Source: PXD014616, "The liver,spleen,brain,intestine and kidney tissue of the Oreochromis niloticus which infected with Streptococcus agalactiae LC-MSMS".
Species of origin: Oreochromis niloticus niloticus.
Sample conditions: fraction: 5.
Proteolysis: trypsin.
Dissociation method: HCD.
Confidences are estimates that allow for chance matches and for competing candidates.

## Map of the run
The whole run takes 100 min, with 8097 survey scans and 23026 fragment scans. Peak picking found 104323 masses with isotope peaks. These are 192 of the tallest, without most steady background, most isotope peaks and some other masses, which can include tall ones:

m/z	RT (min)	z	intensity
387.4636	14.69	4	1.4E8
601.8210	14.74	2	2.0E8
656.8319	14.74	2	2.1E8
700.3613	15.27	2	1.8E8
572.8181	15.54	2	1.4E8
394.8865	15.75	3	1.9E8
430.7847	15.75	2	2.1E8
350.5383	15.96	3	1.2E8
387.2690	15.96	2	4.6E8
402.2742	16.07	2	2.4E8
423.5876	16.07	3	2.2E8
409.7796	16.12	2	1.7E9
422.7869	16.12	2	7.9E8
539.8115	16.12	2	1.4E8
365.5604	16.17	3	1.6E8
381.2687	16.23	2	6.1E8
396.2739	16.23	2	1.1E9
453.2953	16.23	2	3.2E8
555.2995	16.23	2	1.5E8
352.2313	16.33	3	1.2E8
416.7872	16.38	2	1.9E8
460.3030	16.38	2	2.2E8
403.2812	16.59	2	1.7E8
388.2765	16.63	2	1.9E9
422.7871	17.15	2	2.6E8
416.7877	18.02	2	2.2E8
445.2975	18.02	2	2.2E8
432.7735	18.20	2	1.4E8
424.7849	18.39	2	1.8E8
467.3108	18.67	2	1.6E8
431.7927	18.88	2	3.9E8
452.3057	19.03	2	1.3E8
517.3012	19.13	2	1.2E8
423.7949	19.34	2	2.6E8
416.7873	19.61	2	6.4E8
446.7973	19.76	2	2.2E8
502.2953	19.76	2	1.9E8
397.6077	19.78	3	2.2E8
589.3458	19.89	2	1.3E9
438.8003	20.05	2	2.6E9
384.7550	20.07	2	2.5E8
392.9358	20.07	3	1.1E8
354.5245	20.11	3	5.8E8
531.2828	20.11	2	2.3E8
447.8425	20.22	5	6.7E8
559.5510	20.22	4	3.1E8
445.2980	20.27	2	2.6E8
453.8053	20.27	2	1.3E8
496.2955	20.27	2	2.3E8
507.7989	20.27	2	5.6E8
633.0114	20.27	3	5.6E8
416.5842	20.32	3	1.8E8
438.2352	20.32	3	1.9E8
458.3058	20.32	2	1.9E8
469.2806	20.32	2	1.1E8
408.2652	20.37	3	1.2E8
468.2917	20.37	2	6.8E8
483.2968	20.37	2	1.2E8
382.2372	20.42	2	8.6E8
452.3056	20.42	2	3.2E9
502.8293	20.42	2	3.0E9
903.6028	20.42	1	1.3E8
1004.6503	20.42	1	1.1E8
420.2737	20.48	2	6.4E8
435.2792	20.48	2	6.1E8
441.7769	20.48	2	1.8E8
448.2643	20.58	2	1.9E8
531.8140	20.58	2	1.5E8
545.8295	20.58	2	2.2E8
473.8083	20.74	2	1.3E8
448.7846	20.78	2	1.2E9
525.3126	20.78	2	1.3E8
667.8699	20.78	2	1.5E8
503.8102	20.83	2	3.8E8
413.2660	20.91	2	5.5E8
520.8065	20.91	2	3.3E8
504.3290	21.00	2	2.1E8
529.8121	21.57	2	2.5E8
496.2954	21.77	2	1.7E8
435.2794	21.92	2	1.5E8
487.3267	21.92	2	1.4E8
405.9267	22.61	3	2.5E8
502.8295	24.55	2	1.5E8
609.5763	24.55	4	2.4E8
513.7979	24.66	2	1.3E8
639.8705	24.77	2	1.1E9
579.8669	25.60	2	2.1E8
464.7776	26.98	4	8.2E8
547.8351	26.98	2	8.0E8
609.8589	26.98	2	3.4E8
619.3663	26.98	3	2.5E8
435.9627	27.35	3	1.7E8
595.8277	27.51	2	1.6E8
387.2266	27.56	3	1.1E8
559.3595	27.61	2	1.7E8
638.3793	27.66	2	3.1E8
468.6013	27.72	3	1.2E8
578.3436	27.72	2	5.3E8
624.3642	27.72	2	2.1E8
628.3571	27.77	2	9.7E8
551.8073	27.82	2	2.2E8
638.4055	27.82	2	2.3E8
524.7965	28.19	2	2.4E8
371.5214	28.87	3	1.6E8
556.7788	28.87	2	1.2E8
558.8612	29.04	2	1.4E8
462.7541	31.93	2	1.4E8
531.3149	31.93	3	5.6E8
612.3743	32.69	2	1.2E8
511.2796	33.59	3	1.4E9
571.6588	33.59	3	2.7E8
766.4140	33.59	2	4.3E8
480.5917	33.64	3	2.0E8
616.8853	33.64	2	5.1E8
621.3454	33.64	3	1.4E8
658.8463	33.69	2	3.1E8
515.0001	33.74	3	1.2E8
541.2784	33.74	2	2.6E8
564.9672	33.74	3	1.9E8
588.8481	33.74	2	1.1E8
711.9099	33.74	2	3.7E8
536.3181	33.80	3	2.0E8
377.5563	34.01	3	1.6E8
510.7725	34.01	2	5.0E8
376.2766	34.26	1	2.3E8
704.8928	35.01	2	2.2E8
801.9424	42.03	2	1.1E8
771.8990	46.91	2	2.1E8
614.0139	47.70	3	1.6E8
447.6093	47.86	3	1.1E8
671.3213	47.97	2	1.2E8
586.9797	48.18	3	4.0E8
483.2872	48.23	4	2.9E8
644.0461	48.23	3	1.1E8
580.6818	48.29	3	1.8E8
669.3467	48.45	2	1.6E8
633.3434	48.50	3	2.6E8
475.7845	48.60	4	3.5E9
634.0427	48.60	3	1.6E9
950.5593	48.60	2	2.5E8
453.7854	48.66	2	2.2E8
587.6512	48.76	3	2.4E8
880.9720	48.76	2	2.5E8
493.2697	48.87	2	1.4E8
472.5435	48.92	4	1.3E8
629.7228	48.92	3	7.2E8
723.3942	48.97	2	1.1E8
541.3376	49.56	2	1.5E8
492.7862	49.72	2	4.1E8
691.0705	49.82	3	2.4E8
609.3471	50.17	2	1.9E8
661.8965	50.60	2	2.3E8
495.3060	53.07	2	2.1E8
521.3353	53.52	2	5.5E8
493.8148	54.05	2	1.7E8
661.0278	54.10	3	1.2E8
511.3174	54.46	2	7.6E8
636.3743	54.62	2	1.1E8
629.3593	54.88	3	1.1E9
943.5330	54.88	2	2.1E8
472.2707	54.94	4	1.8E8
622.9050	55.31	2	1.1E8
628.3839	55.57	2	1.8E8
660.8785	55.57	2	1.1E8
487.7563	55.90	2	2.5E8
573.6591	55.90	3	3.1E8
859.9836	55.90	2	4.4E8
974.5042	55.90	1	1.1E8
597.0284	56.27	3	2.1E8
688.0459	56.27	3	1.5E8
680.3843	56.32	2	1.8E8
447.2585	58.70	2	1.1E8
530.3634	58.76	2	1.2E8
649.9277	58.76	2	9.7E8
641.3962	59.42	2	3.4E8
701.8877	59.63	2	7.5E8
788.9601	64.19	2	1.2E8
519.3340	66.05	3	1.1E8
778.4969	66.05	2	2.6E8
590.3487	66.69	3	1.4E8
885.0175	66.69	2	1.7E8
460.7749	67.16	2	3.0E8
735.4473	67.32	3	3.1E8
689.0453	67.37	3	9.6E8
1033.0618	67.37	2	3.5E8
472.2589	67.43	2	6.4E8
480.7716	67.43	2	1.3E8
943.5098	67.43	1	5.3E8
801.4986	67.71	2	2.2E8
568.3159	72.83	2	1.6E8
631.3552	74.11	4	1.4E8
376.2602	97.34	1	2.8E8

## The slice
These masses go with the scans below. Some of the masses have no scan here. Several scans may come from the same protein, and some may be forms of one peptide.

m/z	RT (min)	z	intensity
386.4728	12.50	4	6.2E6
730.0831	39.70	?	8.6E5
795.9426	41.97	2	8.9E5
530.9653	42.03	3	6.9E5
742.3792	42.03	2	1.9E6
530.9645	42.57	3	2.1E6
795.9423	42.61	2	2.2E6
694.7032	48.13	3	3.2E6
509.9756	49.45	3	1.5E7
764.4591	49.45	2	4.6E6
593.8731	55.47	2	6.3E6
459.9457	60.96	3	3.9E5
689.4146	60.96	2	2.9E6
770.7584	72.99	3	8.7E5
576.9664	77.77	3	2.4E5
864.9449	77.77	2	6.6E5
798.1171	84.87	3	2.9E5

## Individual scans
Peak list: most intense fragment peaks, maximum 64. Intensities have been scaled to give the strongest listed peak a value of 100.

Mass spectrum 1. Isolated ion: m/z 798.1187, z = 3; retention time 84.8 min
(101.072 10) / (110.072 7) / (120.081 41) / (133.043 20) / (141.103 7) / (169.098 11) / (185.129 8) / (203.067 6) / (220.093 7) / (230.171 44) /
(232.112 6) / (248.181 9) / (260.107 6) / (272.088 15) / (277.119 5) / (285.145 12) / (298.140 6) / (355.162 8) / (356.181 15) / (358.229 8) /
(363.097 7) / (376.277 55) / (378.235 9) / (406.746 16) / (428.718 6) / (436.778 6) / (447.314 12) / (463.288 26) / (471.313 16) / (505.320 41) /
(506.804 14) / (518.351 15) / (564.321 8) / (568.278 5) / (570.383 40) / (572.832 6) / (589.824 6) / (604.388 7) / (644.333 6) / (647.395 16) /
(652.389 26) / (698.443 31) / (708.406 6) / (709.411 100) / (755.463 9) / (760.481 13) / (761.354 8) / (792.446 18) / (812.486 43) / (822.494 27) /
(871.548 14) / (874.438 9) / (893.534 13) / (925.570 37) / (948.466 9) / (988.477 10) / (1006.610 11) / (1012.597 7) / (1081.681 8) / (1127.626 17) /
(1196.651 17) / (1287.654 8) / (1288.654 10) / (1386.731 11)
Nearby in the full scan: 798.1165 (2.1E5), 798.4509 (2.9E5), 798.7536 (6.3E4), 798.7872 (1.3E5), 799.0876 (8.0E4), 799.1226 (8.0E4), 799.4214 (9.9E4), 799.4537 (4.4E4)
Assigned peaks:
m/z 376.277: y1
m/z 505.320: y2
m/z 652.389: y3
m/z 709.411: y4
m/z 822.494: y5
m/z 893.534: y6
m/z 1006.610: y7
m/z 358.229: b1
m/z 471.313: b2
m/z 570.383: b3
m/z 698.443: b4
m/z 755.463: b5
m/z 812.486: b6
m/z 925.570: b7
m/z 1012.597: b8
m/z 1127.626: b9
m/z 1287.654: b10
m/z 1386.731: b11
m/z 792.446: parent-NH3^3+
m/z 185.129: int LA
m/z 203.067: int SD
m/z 232.112: int C[Carbamidomethyl]V-CO
m/z 260.107: int C[Carbamidomethyl]V
m/z 277.119: int FE
m/z 363.097: int SDC[Carbamidomethyl]
m/z 101.072: immonium Q
m/z 120.081: immonium F
m/z 133.043: immonium C(cam)
m/z 230.171: intact tag
m/z 1288.654: b10 iso1
Best candidate: [TMT6plex]-QLVQGGLSDC[Carbamidomethyl]VLALGFEK[TMT6plex] (confident, 99%)

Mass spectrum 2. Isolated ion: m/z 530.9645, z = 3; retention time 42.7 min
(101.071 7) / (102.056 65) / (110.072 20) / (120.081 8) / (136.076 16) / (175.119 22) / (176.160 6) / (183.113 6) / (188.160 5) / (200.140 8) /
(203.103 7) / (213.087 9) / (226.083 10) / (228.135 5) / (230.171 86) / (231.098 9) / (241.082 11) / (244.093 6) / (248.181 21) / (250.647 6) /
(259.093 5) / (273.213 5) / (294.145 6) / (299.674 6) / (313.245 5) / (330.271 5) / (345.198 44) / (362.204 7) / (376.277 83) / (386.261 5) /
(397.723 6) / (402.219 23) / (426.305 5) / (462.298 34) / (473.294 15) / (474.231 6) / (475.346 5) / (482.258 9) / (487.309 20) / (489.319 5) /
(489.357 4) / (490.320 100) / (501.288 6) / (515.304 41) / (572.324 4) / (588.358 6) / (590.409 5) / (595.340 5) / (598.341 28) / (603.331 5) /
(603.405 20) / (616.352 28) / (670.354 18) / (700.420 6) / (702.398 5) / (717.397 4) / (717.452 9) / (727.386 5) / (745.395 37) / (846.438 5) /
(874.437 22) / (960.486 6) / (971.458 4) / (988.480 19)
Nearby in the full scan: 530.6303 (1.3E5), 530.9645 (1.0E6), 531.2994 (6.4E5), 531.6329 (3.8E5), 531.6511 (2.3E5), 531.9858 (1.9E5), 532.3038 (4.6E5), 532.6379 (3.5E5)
Assigned peaks:
m/z 376.277: y1
m/z 490.320: y2
m/z 603.405: y3
m/z 717.452: y4
m/z 595.340: y8^2+
m/z 345.198: b1
m/z 402.219: b2
m/z 515.304: b3
m/z 616.352: b4
m/z 745.395: b5
m/z 874.437: b6
m/z 988.480: b7
m/z 473.294: y2-NH3
m/z 700.420: y4-NH3
m/z 598.341: b4-H2O
m/z 727.386: b5-H2O
m/z 971.458: b7-NH3
m/z 487.309: a3
m/z 588.358: a4
m/z 717.397: a5
m/z 846.438: a6
m/z 960.486: a7
m/z 200.140: int NL-CO
m/z 203.103: int TE-CO
m/z 213.087: int TE-H2O
m/z 226.083: int EN-H2O
m/z 228.135: int NL
m/z 231.098: int TE
m/z 241.082: int EE-H2O
m/z 244.093: int EN
m/z 259.093: int EE
m/z 102.056: immonium E
m/z 230.171: intact tag
Best candidate: [TMT6plex]-N[Deamidated]GITEENLNK[TMT6plex] (confident, 99%)

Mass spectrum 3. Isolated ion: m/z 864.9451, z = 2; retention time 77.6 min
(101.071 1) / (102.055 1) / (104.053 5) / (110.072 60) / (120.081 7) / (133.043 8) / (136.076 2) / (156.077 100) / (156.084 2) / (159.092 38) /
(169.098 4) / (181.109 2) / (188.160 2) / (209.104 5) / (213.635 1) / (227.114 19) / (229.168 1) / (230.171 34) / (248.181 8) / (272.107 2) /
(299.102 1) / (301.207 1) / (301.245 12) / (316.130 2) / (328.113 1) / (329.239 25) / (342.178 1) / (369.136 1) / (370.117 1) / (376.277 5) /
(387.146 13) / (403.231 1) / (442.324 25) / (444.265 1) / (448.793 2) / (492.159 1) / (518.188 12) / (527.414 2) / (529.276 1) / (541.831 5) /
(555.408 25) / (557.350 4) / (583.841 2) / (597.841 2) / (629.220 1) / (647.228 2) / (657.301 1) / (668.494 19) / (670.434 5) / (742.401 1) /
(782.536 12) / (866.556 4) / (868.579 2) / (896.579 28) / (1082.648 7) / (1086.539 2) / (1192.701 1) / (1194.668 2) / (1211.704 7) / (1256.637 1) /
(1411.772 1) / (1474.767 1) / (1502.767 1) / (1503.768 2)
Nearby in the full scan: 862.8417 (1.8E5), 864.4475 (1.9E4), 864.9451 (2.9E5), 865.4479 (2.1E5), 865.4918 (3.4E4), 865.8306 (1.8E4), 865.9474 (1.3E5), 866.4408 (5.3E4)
Assigned peaks:
m/z 156.077: y1
m/z 227.114: y2
m/z 387.146: y3
m/z 518.188: y4
m/z 647.228: y5
m/z 329.239: b1
m/z 442.324: b2
m/z 555.408: b3
m/z 668.494: b4
m/z 782.536: b5
m/z 896.579: b6
m/z 1211.704: b8
m/z 1502.767: b10
m/z 209.104: y2-H2O
m/z 369.136: y3-H2O
m/z 629.220: y5-H2O
m/z 1194.668: b8-NH3
m/z 301.245: a1
m/z 527.414: a3
m/z 868.579: a6
m/z 316.130: int WE
m/z 342.178: int LNN
m/z 492.159: int EMC[Carbamidomethyl]A
m/z 102.055: immonium E
m/z 104.053: immonium M
m/z 110.072: immonium H
m/z 133.043: immonium C(cam)
m/z 159.092: immonium W
m/z 230.171: intact tag
m/z 1503.768: b10 iso1
Best candidate: [TMT6plex]-VIILNNWEMC[Carbamidomethyl]AH (confident, 99%)

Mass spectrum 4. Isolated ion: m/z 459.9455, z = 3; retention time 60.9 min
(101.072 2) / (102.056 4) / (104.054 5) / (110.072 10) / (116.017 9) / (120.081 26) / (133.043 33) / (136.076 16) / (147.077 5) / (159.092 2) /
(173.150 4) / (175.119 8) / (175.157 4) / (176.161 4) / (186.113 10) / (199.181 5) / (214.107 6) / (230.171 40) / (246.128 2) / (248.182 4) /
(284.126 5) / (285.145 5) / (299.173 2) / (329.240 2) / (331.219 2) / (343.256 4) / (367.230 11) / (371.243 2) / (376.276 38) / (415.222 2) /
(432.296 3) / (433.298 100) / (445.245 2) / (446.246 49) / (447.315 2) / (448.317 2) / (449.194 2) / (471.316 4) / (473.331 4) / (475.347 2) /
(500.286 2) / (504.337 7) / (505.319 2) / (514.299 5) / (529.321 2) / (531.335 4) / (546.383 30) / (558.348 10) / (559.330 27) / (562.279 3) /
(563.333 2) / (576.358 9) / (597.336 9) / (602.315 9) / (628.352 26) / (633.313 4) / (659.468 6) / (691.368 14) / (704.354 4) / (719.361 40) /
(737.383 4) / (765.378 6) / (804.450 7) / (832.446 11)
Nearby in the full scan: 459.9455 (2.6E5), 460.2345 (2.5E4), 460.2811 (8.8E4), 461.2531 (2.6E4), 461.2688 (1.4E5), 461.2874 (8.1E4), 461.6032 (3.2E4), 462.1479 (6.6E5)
Assigned peaks:
m/z 376.276: y1
m/z 433.298: y2
m/z 546.383: y3
m/z 659.468: y4
m/z 331.219: b1
m/z 446.246: b2
m/z 559.330: b3
m/z 719.361: b4
m/z 832.446: b5
m/z 531.335: a3
m/z 691.368: a4
m/z 804.450: a5
m/z 133.043: immonium C(cam)
m/z 230.171: intact tag
Best candidate: [TMT6plex]-TDLC[Carbamidomethyl]LLGK[TMT6plex] (confident, 99%)

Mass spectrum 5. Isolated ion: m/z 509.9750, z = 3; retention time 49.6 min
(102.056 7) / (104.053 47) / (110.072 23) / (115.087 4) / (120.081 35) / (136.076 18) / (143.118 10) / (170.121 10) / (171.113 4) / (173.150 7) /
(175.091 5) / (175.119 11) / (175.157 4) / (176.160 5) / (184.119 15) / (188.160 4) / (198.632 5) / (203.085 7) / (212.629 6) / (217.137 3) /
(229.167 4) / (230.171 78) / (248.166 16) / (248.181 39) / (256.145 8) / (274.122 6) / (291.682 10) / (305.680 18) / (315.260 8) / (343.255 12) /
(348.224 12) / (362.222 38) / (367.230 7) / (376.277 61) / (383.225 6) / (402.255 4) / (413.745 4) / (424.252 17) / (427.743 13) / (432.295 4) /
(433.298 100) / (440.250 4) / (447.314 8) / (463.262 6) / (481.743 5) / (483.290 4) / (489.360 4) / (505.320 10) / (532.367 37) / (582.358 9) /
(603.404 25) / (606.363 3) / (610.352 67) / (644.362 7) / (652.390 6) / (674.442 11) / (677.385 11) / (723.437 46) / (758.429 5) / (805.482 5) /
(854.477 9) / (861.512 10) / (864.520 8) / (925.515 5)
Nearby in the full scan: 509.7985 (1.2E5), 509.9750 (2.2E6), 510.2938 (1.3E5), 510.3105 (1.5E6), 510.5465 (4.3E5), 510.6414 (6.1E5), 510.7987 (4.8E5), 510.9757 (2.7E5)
Assigned peaks:
m/z 376.277: y1
m/z 433.298: y2
m/z 532.367: y3
m/z 603.404: y4
m/z 674.442: y5
m/z 805.482: y6
m/z 383.225: b1
m/z 440.250: b2
m/z 256.145: b3^2+
m/z 610.352: b4
m/z 305.680: b4^2+
m/z 723.437: b5
m/z 362.222: b5^2+
m/z 854.477: b6
m/z 427.743: b6^2+
m/z 925.515: b7
m/z 463.262: b7^2+
m/z 483.290: a3
m/z 582.358: a4
m/z 143.118: int AV-CO
m/z 171.113: int AV
m/z 175.091: int MA-CO
m/z 203.085: int MA
m/z 274.122: int MAA
m/z 104.053: immonium M
m/z 110.072: immonium H
m/z 230.171: intact tag
Best candidate: [TMT6plex]-H[Oxidation]GAVIMAAVGK[TMT6plex] (confident, 99%)

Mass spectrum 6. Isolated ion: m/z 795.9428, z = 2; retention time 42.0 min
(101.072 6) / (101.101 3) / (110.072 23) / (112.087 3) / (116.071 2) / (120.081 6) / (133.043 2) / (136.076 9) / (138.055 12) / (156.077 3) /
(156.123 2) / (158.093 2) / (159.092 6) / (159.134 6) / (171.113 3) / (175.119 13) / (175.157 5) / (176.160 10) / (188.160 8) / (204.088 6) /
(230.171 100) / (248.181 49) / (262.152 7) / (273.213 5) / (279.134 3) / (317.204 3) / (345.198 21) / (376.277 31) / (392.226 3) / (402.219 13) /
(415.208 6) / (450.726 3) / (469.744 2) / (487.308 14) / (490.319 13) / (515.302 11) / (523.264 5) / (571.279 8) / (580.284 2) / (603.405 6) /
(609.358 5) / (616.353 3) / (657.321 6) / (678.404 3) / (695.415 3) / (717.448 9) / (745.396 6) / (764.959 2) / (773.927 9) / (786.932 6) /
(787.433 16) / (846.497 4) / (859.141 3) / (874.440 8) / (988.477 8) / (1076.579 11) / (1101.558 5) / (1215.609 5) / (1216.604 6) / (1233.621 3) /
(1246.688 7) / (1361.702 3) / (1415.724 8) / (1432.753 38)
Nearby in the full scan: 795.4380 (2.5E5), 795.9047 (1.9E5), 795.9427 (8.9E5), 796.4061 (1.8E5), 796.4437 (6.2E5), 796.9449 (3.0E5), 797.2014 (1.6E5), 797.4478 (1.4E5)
Same neutral mass as scan 2, at another charge. The peaks in common include scan 2's b4, b5, b6, b7, y1, y2, y3 and y4.
Assigned peaks:
m/z 376.277: y1
m/z 490.319: y2
m/z 603.405: y3
m/z 717.448: y4
m/z 846.497: y5
m/z 1076.579: y7
m/z 1246.688: y9
m/z 345.198: b1
m/z 402.219: b2
m/z 515.302: b3
m/z 616.353: b4
m/z 745.396: b5
m/z 874.440: b6
m/z 988.477: b7
m/z 1101.558: b8
m/z 1215.609: b9
m/z 317.204: a1
m/z 487.308: a3
m/z 786.932: parent-H2O^2+
m/z 787.433: parent-NH3^2+
m/z 230.171: intact tag
m/z 1216.604: b9 iso1
Best candidate: [TMT6plex]-N[Deamidated]GITEENLNK[TMT6plex] (confident, 99%)

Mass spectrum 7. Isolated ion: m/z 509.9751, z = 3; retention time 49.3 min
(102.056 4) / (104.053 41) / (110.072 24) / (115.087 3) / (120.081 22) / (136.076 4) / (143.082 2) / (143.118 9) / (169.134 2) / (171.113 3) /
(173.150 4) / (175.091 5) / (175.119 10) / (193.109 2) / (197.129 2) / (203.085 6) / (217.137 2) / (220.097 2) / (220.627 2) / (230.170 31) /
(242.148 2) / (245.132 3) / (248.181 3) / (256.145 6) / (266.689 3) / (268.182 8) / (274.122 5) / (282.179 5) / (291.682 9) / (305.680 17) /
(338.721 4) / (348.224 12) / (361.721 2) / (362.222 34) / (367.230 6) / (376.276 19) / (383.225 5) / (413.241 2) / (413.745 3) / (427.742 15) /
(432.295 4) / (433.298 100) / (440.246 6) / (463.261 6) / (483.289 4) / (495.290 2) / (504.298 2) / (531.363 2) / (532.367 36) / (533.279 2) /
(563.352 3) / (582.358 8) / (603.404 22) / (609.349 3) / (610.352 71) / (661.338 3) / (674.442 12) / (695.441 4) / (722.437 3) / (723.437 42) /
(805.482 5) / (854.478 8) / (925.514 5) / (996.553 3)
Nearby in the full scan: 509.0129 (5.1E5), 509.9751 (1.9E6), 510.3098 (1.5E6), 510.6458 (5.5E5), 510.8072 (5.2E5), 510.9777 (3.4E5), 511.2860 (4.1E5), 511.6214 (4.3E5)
The same precursor as scan 5 and at about the same time. Shared peaks include scan 5's b7, b7^2+, y1, y2, y3, y4, y5 and y6.
Assigned peaks:
m/z 376.276: y1
m/z 433.298: y2
m/z 532.367: y3
m/z 266.689: y3^2+
m/z 603.404: y4
m/z 674.442: y5
m/z 805.482: y6
m/z 383.225: b1
m/z 440.246: b2
m/z 220.627: b2^2+
m/z 256.145: b3^2+
m/z 610.352: b4
m/z 305.680: b4^2+
m/z 723.437: b5
m/z 362.222: b5^2+
m/z 854.478: b6
m/z 427.742: b6^2+
m/z 925.514: b7
m/z 463.261: b7^2+
m/z 996.553: b8
m/z 483.289: a3
m/z 582.358: a4
m/z 695.441: a5
m/z 504.298: parent-NH3^3+
m/z 115.087: int AA-CO
m/z 143.082: int AA
m/z 143.118: int AV-CO
m/z 171.113: int AV
m/z 175.091: int MA-CO
m/z 203.085: int MA
m/z 217.137: int IM-CO
m/z 242.148: int AAV
m/z 245.132: int IM
m/z 274.122: int MAA
m/z 104.053: immonium M
m/z 110.072: immonium H
m/z 230.170: intact tag
Best candidate: [TMT6plex]-H[Oxidation]GAVIMAAVGK[TMT6plex] (confident, 99%)

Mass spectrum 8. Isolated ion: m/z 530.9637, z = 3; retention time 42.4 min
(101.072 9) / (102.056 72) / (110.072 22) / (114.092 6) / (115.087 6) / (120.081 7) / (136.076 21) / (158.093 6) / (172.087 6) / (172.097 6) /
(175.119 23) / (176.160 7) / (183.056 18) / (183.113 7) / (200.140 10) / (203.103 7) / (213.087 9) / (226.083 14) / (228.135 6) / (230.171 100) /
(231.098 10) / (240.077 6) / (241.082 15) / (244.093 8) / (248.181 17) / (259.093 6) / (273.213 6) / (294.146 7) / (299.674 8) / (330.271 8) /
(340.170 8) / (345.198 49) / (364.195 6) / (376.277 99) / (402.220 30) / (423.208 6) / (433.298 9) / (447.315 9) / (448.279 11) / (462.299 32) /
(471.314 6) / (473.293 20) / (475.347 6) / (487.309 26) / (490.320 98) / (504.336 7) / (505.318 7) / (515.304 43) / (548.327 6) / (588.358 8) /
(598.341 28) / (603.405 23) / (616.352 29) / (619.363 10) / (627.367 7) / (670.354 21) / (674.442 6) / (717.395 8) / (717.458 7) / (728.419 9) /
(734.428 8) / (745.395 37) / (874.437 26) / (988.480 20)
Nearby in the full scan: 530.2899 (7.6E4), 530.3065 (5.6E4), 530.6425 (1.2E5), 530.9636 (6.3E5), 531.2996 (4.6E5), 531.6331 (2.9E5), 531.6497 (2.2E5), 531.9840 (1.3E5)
Same neutral mass as scan 6, in a different charge state and at about the same time. Shared peaks include scan 6's b3, b4, b5, b6, b7, y1, y2 and y3.
Assigned peaks:
m/z 376.277: y1
m/z 490.320: y2
m/z 603.405: y3
m/z 345.198: b1
m/z 402.220: b2
m/z 515.304: b3
m/z 616.352: b4
m/z 745.395: b5
m/z 874.437: b6
m/z 988.480: b7
m/z 473.293: y2-NH3
m/z 598.341: b4-H2O
m/z 487.309: a3
m/z 588.358: a4
m/z 717.395: a5
m/z 200.140: int NL-CO
m/z 203.103: int TE-CO
m/z 213.087: int TE-H2O
m/z 226.083: int EN-H2O
m/z 228.135: int NL
m/z 231.098: int TE
m/z 241.082: int EE-H2O
m/z 244.093: int EN
m/z 259.093: int EE
m/z 102.056: immonium E
m/z 230.171: intact tag
Best candidate: [TMT6plex]-N[Deamidated]GITEENLNK[TMT6plex] (confident, 99%)

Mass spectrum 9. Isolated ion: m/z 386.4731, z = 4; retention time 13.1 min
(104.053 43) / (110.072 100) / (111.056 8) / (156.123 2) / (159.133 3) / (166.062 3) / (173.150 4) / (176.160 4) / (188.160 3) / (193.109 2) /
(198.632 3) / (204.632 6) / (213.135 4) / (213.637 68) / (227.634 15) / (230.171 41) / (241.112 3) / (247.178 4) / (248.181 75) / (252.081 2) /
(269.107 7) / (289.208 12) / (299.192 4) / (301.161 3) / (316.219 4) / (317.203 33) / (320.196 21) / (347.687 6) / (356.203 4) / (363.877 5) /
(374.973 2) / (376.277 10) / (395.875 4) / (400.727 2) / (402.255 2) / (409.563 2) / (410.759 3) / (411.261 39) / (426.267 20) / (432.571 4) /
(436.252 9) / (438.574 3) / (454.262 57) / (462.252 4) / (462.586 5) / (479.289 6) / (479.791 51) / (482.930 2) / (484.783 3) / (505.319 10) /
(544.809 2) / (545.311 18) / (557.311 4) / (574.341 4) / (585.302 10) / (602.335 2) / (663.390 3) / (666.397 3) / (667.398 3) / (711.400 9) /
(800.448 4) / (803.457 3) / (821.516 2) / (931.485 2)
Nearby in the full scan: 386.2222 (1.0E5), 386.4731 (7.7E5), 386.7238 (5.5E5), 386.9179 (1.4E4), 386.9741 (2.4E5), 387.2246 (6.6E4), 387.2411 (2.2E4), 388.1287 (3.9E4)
Assigned peaks: no ion series assigned
Best candidate: no peptide assigned

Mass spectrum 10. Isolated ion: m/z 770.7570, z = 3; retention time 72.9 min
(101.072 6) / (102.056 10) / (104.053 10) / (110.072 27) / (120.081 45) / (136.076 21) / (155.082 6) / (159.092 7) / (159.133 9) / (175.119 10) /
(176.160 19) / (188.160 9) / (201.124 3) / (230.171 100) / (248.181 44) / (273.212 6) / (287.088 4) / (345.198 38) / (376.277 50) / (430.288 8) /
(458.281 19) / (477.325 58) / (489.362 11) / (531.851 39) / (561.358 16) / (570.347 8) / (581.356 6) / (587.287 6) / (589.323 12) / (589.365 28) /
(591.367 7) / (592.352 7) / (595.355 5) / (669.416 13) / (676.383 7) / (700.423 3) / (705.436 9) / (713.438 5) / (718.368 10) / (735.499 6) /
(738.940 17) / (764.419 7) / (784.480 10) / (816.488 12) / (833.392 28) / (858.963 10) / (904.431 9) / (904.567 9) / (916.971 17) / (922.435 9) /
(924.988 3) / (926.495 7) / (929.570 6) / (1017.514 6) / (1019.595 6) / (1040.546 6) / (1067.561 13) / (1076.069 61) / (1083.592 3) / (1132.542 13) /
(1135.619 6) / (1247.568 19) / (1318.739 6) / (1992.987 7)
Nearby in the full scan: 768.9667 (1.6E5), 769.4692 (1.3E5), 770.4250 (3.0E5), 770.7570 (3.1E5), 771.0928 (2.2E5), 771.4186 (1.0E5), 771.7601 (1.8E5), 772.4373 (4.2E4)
Assigned peaks:
m/z 376.277: y1
m/z 477.325: y2
m/z 592.352: y3
m/z 705.436: y4
m/z 531.851: y5^2+
m/z 589.365: y6^2+
m/z 738.940: y9^2+
m/z 926.495: y12^2+
m/z 345.198: b1
m/z 458.281: b2
m/z 589.323: b3
m/z 718.368: b4
m/z 833.392: b5
m/z 904.431: b6
m/z 1017.514: b7
m/z 1132.542: b8
m/z 1247.568: b9
m/z 916.971: b12^2+
m/z 430.288: a2
m/z 764.419: parent-H2O^3+
m/z 102.056: immonium E
m/z 104.053: immonium M
m/z 230.171: intact tag
Best candidate: [TMT6plex]-DIMEDAIDDK[TMT6plex]LDTK[TMT6plex] at M+1 (confident, 99%)

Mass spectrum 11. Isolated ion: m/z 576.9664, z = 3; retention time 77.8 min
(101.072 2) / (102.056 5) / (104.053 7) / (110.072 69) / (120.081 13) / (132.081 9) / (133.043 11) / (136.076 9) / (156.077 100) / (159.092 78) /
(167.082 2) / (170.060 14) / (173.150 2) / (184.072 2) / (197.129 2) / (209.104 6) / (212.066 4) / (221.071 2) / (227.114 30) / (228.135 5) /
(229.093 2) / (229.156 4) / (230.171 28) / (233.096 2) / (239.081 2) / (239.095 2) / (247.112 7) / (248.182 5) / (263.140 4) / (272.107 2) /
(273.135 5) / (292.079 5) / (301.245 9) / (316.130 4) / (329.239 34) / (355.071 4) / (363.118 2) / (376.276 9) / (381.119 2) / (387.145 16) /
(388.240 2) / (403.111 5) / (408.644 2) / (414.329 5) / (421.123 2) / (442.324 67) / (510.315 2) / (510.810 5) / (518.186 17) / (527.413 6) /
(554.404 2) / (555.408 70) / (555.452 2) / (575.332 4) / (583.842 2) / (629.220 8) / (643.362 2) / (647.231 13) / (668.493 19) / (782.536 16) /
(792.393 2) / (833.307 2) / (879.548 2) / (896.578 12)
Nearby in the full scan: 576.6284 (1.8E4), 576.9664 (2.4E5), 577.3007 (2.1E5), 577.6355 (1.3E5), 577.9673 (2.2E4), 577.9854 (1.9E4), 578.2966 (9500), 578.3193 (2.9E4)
Same neutral mass as scan 3, in a different charge state and at about the same time. Recurring here: scan 3's b4, b5, b6, y1, y2, y3, y4 and y5.
Assigned peaks:
m/z 156.077: y1
m/z 227.114: y2
m/z 387.145: y3
m/z 518.186: y4
m/z 647.231: y5
m/z 833.307: y6
m/z 329.239: b1
m/z 442.324: b2
m/z 555.408: b3
m/z 668.493: b4
m/z 782.536: b5
m/z 896.578: b6
m/z 209.104: y2-H2O
m/z 629.220: y5-H2O
m/z 879.548: b6-NH3
m/z 301.245: a1
m/z 414.329: a2
m/z 527.413: a3
m/z 228.135: int LN
m/z 229.093: int NN
m/z 292.079: int MC[Carbamidomethyl]
m/z 316.130: int WE
m/z 363.118: int MC[Carbamidomethyl]A
m/z 403.111: int EMC[Carbamidomethyl]-H2O
m/z 421.123: int EMC[Carbamidomethyl]
m/z 102.056: immonium E
m/z 104.053: immonium M
m/z 110.072: immonium H
m/z 133.043: immonium C(cam)
m/z 159.092: immonium W
m/z 230.171: intact tag
Best candidate: [TMT6plex]-VIILNNWEMC[Carbamidomethyl]AH (confident, 99%)

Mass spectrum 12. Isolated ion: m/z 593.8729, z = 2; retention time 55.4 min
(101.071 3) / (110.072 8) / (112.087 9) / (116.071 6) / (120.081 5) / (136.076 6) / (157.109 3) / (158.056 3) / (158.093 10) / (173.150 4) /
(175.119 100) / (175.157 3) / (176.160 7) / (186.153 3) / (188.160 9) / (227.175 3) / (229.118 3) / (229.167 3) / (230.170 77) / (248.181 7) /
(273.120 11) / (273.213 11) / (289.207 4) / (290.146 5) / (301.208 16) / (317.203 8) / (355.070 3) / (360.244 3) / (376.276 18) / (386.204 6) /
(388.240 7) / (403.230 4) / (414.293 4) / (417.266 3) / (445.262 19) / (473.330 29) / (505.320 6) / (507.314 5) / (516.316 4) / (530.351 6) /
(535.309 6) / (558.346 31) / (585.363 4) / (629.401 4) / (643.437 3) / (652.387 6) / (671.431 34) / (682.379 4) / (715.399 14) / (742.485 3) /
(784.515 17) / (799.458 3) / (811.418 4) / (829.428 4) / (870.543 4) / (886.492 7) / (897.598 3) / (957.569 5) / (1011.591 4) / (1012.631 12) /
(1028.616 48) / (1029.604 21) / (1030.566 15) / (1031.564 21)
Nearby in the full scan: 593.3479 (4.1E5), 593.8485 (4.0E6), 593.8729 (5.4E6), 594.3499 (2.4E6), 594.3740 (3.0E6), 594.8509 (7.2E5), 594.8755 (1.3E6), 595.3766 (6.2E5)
Assigned peaks:
m/z 175.119: y1
m/z 290.146: y2
m/z 403.230: y3
m/z 516.316: y4
m/z 629.401: y5
m/z 742.485: y6
m/z 870.543: y7
m/z 317.203: b1
m/z 445.262: b2
m/z 558.346: b3
m/z 671.431: b4
m/z 784.515: b5
m/z 897.598: b6
m/z 1012.631: b7
m/z 157.109: y1-H2O
m/z 158.093: y1-NH3
m/z 273.120: y2-NH3
m/z 386.204: y3-NH3
m/z 289.207: a1
m/z 417.266: a2
m/z 530.351: a3
m/z 643.437: a4
m/z 585.363: parent-NH3^2+
m/z 227.175: int LI
m/z 229.118: int LD
m/z 101.071: immonium Q
m/z 112.087: immonium R-NH3
m/z 230.170: intact tag
Best candidate: [TMT6plex]-SQLIILDR (confident, 99%)

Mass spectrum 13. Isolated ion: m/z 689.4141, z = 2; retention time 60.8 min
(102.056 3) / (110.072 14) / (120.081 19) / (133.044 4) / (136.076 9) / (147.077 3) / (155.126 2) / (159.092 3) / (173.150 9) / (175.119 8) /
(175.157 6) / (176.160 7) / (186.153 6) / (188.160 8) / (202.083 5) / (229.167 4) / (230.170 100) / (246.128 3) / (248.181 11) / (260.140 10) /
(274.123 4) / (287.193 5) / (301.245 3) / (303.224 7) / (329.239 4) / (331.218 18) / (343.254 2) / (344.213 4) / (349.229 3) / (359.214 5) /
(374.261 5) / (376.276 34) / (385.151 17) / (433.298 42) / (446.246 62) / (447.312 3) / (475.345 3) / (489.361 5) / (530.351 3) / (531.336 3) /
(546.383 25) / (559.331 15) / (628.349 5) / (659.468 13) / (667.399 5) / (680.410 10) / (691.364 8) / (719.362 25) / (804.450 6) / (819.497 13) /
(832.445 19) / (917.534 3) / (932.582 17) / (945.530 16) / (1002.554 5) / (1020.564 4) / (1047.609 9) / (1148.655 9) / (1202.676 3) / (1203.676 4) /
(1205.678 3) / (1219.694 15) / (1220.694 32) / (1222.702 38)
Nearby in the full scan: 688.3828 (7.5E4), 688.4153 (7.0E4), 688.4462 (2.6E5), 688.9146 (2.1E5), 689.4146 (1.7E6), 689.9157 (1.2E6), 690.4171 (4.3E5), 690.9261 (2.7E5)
Same neutral mass as scan 4, in a different charge state and at about the same time. Shared peaks include scan 4's b2, b3, b4, b5, y1, y2, y3 and y4.
Assigned peaks:
m/z 376.276: y1
m/z 433.298: y2
m/z 546.383: y3
m/z 659.468: y4
m/z 819.497: y5
m/z 932.582: y6
m/z 1047.609: y7
m/z 331.218: b1
m/z 446.246: b2
m/z 559.331: b3
m/z 719.362: b4
m/z 832.445: b5
m/z 945.530: b6
m/z 1002.554: b7
m/z 303.224: a1
m/z 531.336: a3
m/z 691.364: a4
m/z 804.450: a5
m/z 917.534: a6
m/z 680.410: parent-H2O^2+
m/z 246.128: int LC[Carbamidomethyl]-CO
m/z 274.123: int LC[Carbamidomethyl]
m/z 133.044: immonium C(cam)
m/z 230.170: intact tag
Best candidate: [TMT6plex]-TDLC[Carbamidomethyl]LLGK[TMT6plex] (confident, 99%)

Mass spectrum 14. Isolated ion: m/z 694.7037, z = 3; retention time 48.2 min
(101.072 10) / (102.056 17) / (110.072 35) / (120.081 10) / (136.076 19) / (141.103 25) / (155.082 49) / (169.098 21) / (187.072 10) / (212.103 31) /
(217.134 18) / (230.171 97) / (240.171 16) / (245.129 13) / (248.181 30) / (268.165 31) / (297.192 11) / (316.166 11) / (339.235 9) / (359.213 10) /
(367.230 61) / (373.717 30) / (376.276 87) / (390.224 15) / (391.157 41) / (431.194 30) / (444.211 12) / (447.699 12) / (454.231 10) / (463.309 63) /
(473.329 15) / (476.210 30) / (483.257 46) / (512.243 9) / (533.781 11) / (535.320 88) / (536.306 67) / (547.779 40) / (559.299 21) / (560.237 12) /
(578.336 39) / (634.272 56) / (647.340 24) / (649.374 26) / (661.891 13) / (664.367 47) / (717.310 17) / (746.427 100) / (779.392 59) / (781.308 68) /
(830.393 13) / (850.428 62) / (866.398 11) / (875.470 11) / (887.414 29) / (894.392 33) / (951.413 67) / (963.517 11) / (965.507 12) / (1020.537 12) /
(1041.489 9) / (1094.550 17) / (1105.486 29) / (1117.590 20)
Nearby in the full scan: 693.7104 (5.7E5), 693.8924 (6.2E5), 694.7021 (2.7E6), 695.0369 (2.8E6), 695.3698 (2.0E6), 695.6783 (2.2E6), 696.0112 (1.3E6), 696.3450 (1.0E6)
Assigned peaks:
m/z 376.276: y1
m/z 463.309: y2
m/z 578.336: y3
m/z 649.374: y4
m/z 746.427: y5
m/z 373.717: y5^2+
m/z 875.470: y6
m/z 1117.590: y8
m/z 559.299: y8^2+
m/z 367.230: b1
m/z 535.320: b3
m/z 268.165: b3^2+
m/z 390.224: b5^2+
m/z 965.507: b7
m/z 483.257: b7^2+
m/z 1094.550: b8
m/z 547.779: b8^2+
m/z 339.235: a1
m/z 316.166: int APF
m/z 431.194: int PFAD
m/z 560.237: int PFADE
m/z 102.056: immonium E
m/z 110.072: immonium H
m/z 120.081: immonium F
m/z 230.171: intact tag
Best candidate: [TMT6plex]-HPAPFADELEPADSK[TMT6plex] (confident, 99%)

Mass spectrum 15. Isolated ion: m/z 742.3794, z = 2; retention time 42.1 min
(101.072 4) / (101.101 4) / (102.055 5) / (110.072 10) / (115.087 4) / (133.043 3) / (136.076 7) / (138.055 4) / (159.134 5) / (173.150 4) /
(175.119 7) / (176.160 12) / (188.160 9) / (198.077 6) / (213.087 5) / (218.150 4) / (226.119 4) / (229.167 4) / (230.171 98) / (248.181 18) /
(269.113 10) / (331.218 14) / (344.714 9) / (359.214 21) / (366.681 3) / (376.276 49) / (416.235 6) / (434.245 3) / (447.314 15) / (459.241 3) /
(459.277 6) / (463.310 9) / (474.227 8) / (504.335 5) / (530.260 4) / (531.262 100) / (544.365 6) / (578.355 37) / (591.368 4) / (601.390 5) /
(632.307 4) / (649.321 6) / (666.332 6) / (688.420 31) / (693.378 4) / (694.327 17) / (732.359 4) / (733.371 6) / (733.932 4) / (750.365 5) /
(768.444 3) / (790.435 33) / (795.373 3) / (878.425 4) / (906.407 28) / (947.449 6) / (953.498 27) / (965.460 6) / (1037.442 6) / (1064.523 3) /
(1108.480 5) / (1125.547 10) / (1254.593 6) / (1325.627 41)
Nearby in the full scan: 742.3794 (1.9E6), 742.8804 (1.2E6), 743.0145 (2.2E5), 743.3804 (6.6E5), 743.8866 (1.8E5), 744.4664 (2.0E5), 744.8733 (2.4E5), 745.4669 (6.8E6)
Assigned peaks:
m/z 376.276: y1
m/z 447.314: y2
m/z 578.355: y3
m/z 693.378: y4
m/z 790.435: y5
m/z 953.498: y6
m/z 1125.547: y8
m/z 359.214: b1
m/z 416.235: b2
m/z 531.262: b3
m/z 694.327: b4
m/z 906.407: b6
m/z 1037.442: b7
m/z 1108.480: b8
m/z 331.218: a1
m/z 666.332: a4
m/z 733.371: parent-H2O^2+
m/z 213.087: int PD
m/z 102.055: immonium E
m/z 136.076: immonium Y
m/z 230.171: intact tag
Best candidate: [TMT6plex]-EGDYPDMAK[TMT6plex] (confident, 99%)

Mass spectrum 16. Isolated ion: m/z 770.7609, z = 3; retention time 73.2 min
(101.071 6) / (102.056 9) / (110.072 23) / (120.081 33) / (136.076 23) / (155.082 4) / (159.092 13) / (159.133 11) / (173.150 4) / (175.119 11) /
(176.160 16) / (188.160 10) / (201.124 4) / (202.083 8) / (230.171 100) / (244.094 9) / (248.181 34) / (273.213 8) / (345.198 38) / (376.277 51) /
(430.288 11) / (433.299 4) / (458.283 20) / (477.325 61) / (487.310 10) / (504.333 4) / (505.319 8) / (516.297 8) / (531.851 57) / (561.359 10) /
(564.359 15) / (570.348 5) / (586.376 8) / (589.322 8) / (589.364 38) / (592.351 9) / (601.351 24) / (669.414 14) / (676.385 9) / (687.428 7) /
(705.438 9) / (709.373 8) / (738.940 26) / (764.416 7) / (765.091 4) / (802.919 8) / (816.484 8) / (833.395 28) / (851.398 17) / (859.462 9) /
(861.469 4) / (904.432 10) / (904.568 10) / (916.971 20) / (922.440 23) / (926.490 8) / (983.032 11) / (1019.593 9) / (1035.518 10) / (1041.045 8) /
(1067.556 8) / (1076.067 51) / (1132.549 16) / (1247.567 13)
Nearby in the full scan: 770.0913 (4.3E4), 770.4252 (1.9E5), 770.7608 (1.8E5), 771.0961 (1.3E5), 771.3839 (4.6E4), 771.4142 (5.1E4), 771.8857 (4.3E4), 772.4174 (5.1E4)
Assigned peaks:
m/z 376.277: y1
m/z 477.325: y2
m/z 592.351: y3
m/z 705.438: y4
m/z 531.851: y5^2+
m/z 589.364: y6^2+
m/z 738.940: y9^2+
m/z 926.490: y12^2+
m/z 983.032: y13^2+
m/z 345.198: b1
m/z 458.283: b2
m/z 589.322: b3
m/z 833.395: b5
m/z 904.432: b6
m/z 1132.549: b8
m/z 1247.567: b9
m/z 802.919: b10^2+
m/z 859.462: b11^2+
m/z 916.971: b12^2+
m/z 687.428: y4-H2O
m/z 430.288: a2
m/z 764.416: parent-H2O^3+
m/z 586.376: int DK[TMT6plex]L
m/z 102.056: immonium E
m/z 230.171: intact tag
Best candidate: [TMT6plex]-DIMEDAIDDK[TMT6plex]LDTK[TMT6plex] at M+1 (confident, 99%)

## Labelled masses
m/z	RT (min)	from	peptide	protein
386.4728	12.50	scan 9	unknown	-
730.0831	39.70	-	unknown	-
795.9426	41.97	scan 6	[TMT6plex]-N[Deamidated]GITEENLNK[TMT6plex]	STXBP1
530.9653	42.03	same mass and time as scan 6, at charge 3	[TMT6plex]-N[Deamidated]GITEENLNK[TMT6plex]	STXBP1
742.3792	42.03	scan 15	[TMT6plex]-EGDYPDMAK[TMT6plex]	scp2a
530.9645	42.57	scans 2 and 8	[TMT6plex]-N[Deamidated]GITEENLNK[TMT6plex]	STXBP1
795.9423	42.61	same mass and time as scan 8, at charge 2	[TMT6plex]-N[Deamidated]GITEENLNK[TMT6plex]	STXBP1
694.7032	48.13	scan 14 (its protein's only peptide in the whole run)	[TMT6plex]-HPAPFADELEPADSK[TMT6plex]	PCYT1A (rests on one peptide)
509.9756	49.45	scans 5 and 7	[TMT6plex]-H[Oxidation]GAVIMAAVGK[TMT6plex]	a variant or close relative of Hemoglobin subunit alpha-B (A0A669CMU2)
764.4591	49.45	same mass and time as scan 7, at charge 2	[TMT6plex]-H[Oxidation]GAVIMAAVGK[TMT6plex]	a variant or close relative of Hemoglobin subunit alpha-B (A0A669CMU2)
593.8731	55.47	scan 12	[TMT6plex]-SQLIILDR	STXBP1
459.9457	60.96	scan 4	[TMT6plex]-TDLC[Carbamidomethyl]LLGK[TMT6plex]	RBP4
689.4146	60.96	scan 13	[TMT6plex]-TDLC[Carbamidomethyl]LLGK[TMT6plex]	RBP4
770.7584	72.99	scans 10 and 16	[TMT6plex]-DIMEDAIDDK[TMT6plex]LDTK[TMT6plex] at M+1	STXBP1
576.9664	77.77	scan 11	[TMT6plex]-VIILNNWEMC[Carbamidomethyl]AH	RBP4
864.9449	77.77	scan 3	[TMT6plex]-VIILNNWEMC[Carbamidomethyl]AH	RBP4
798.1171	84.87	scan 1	[TMT6plex]-QLVQGGLSDC[Carbamidomethyl]VLALGFEK[TMT6plex]	scp2a

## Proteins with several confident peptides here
- Scans 1 and 15: 2 peptides of Sterol carrier protein 2 (scp2a, A0A669F3B1). These scans cover residues 47-55 and 121-138 of its 560 residues.
- Scans 2, 6, 8, 10, 12 and 16: 3 peptides of Syntaxin-binding protein 1 (STXBP1, A0A669DEZ3). These scans cover residues 228-235, 459-468 and 527-540 of its 646 residues.
- Scans 3, 4, 11 and 13: 2 peptides of Plasma retinol-binding protein II (RBP4, A0A669EA05). These scans cover residues 144-155 and 240-247 of its 266 residues.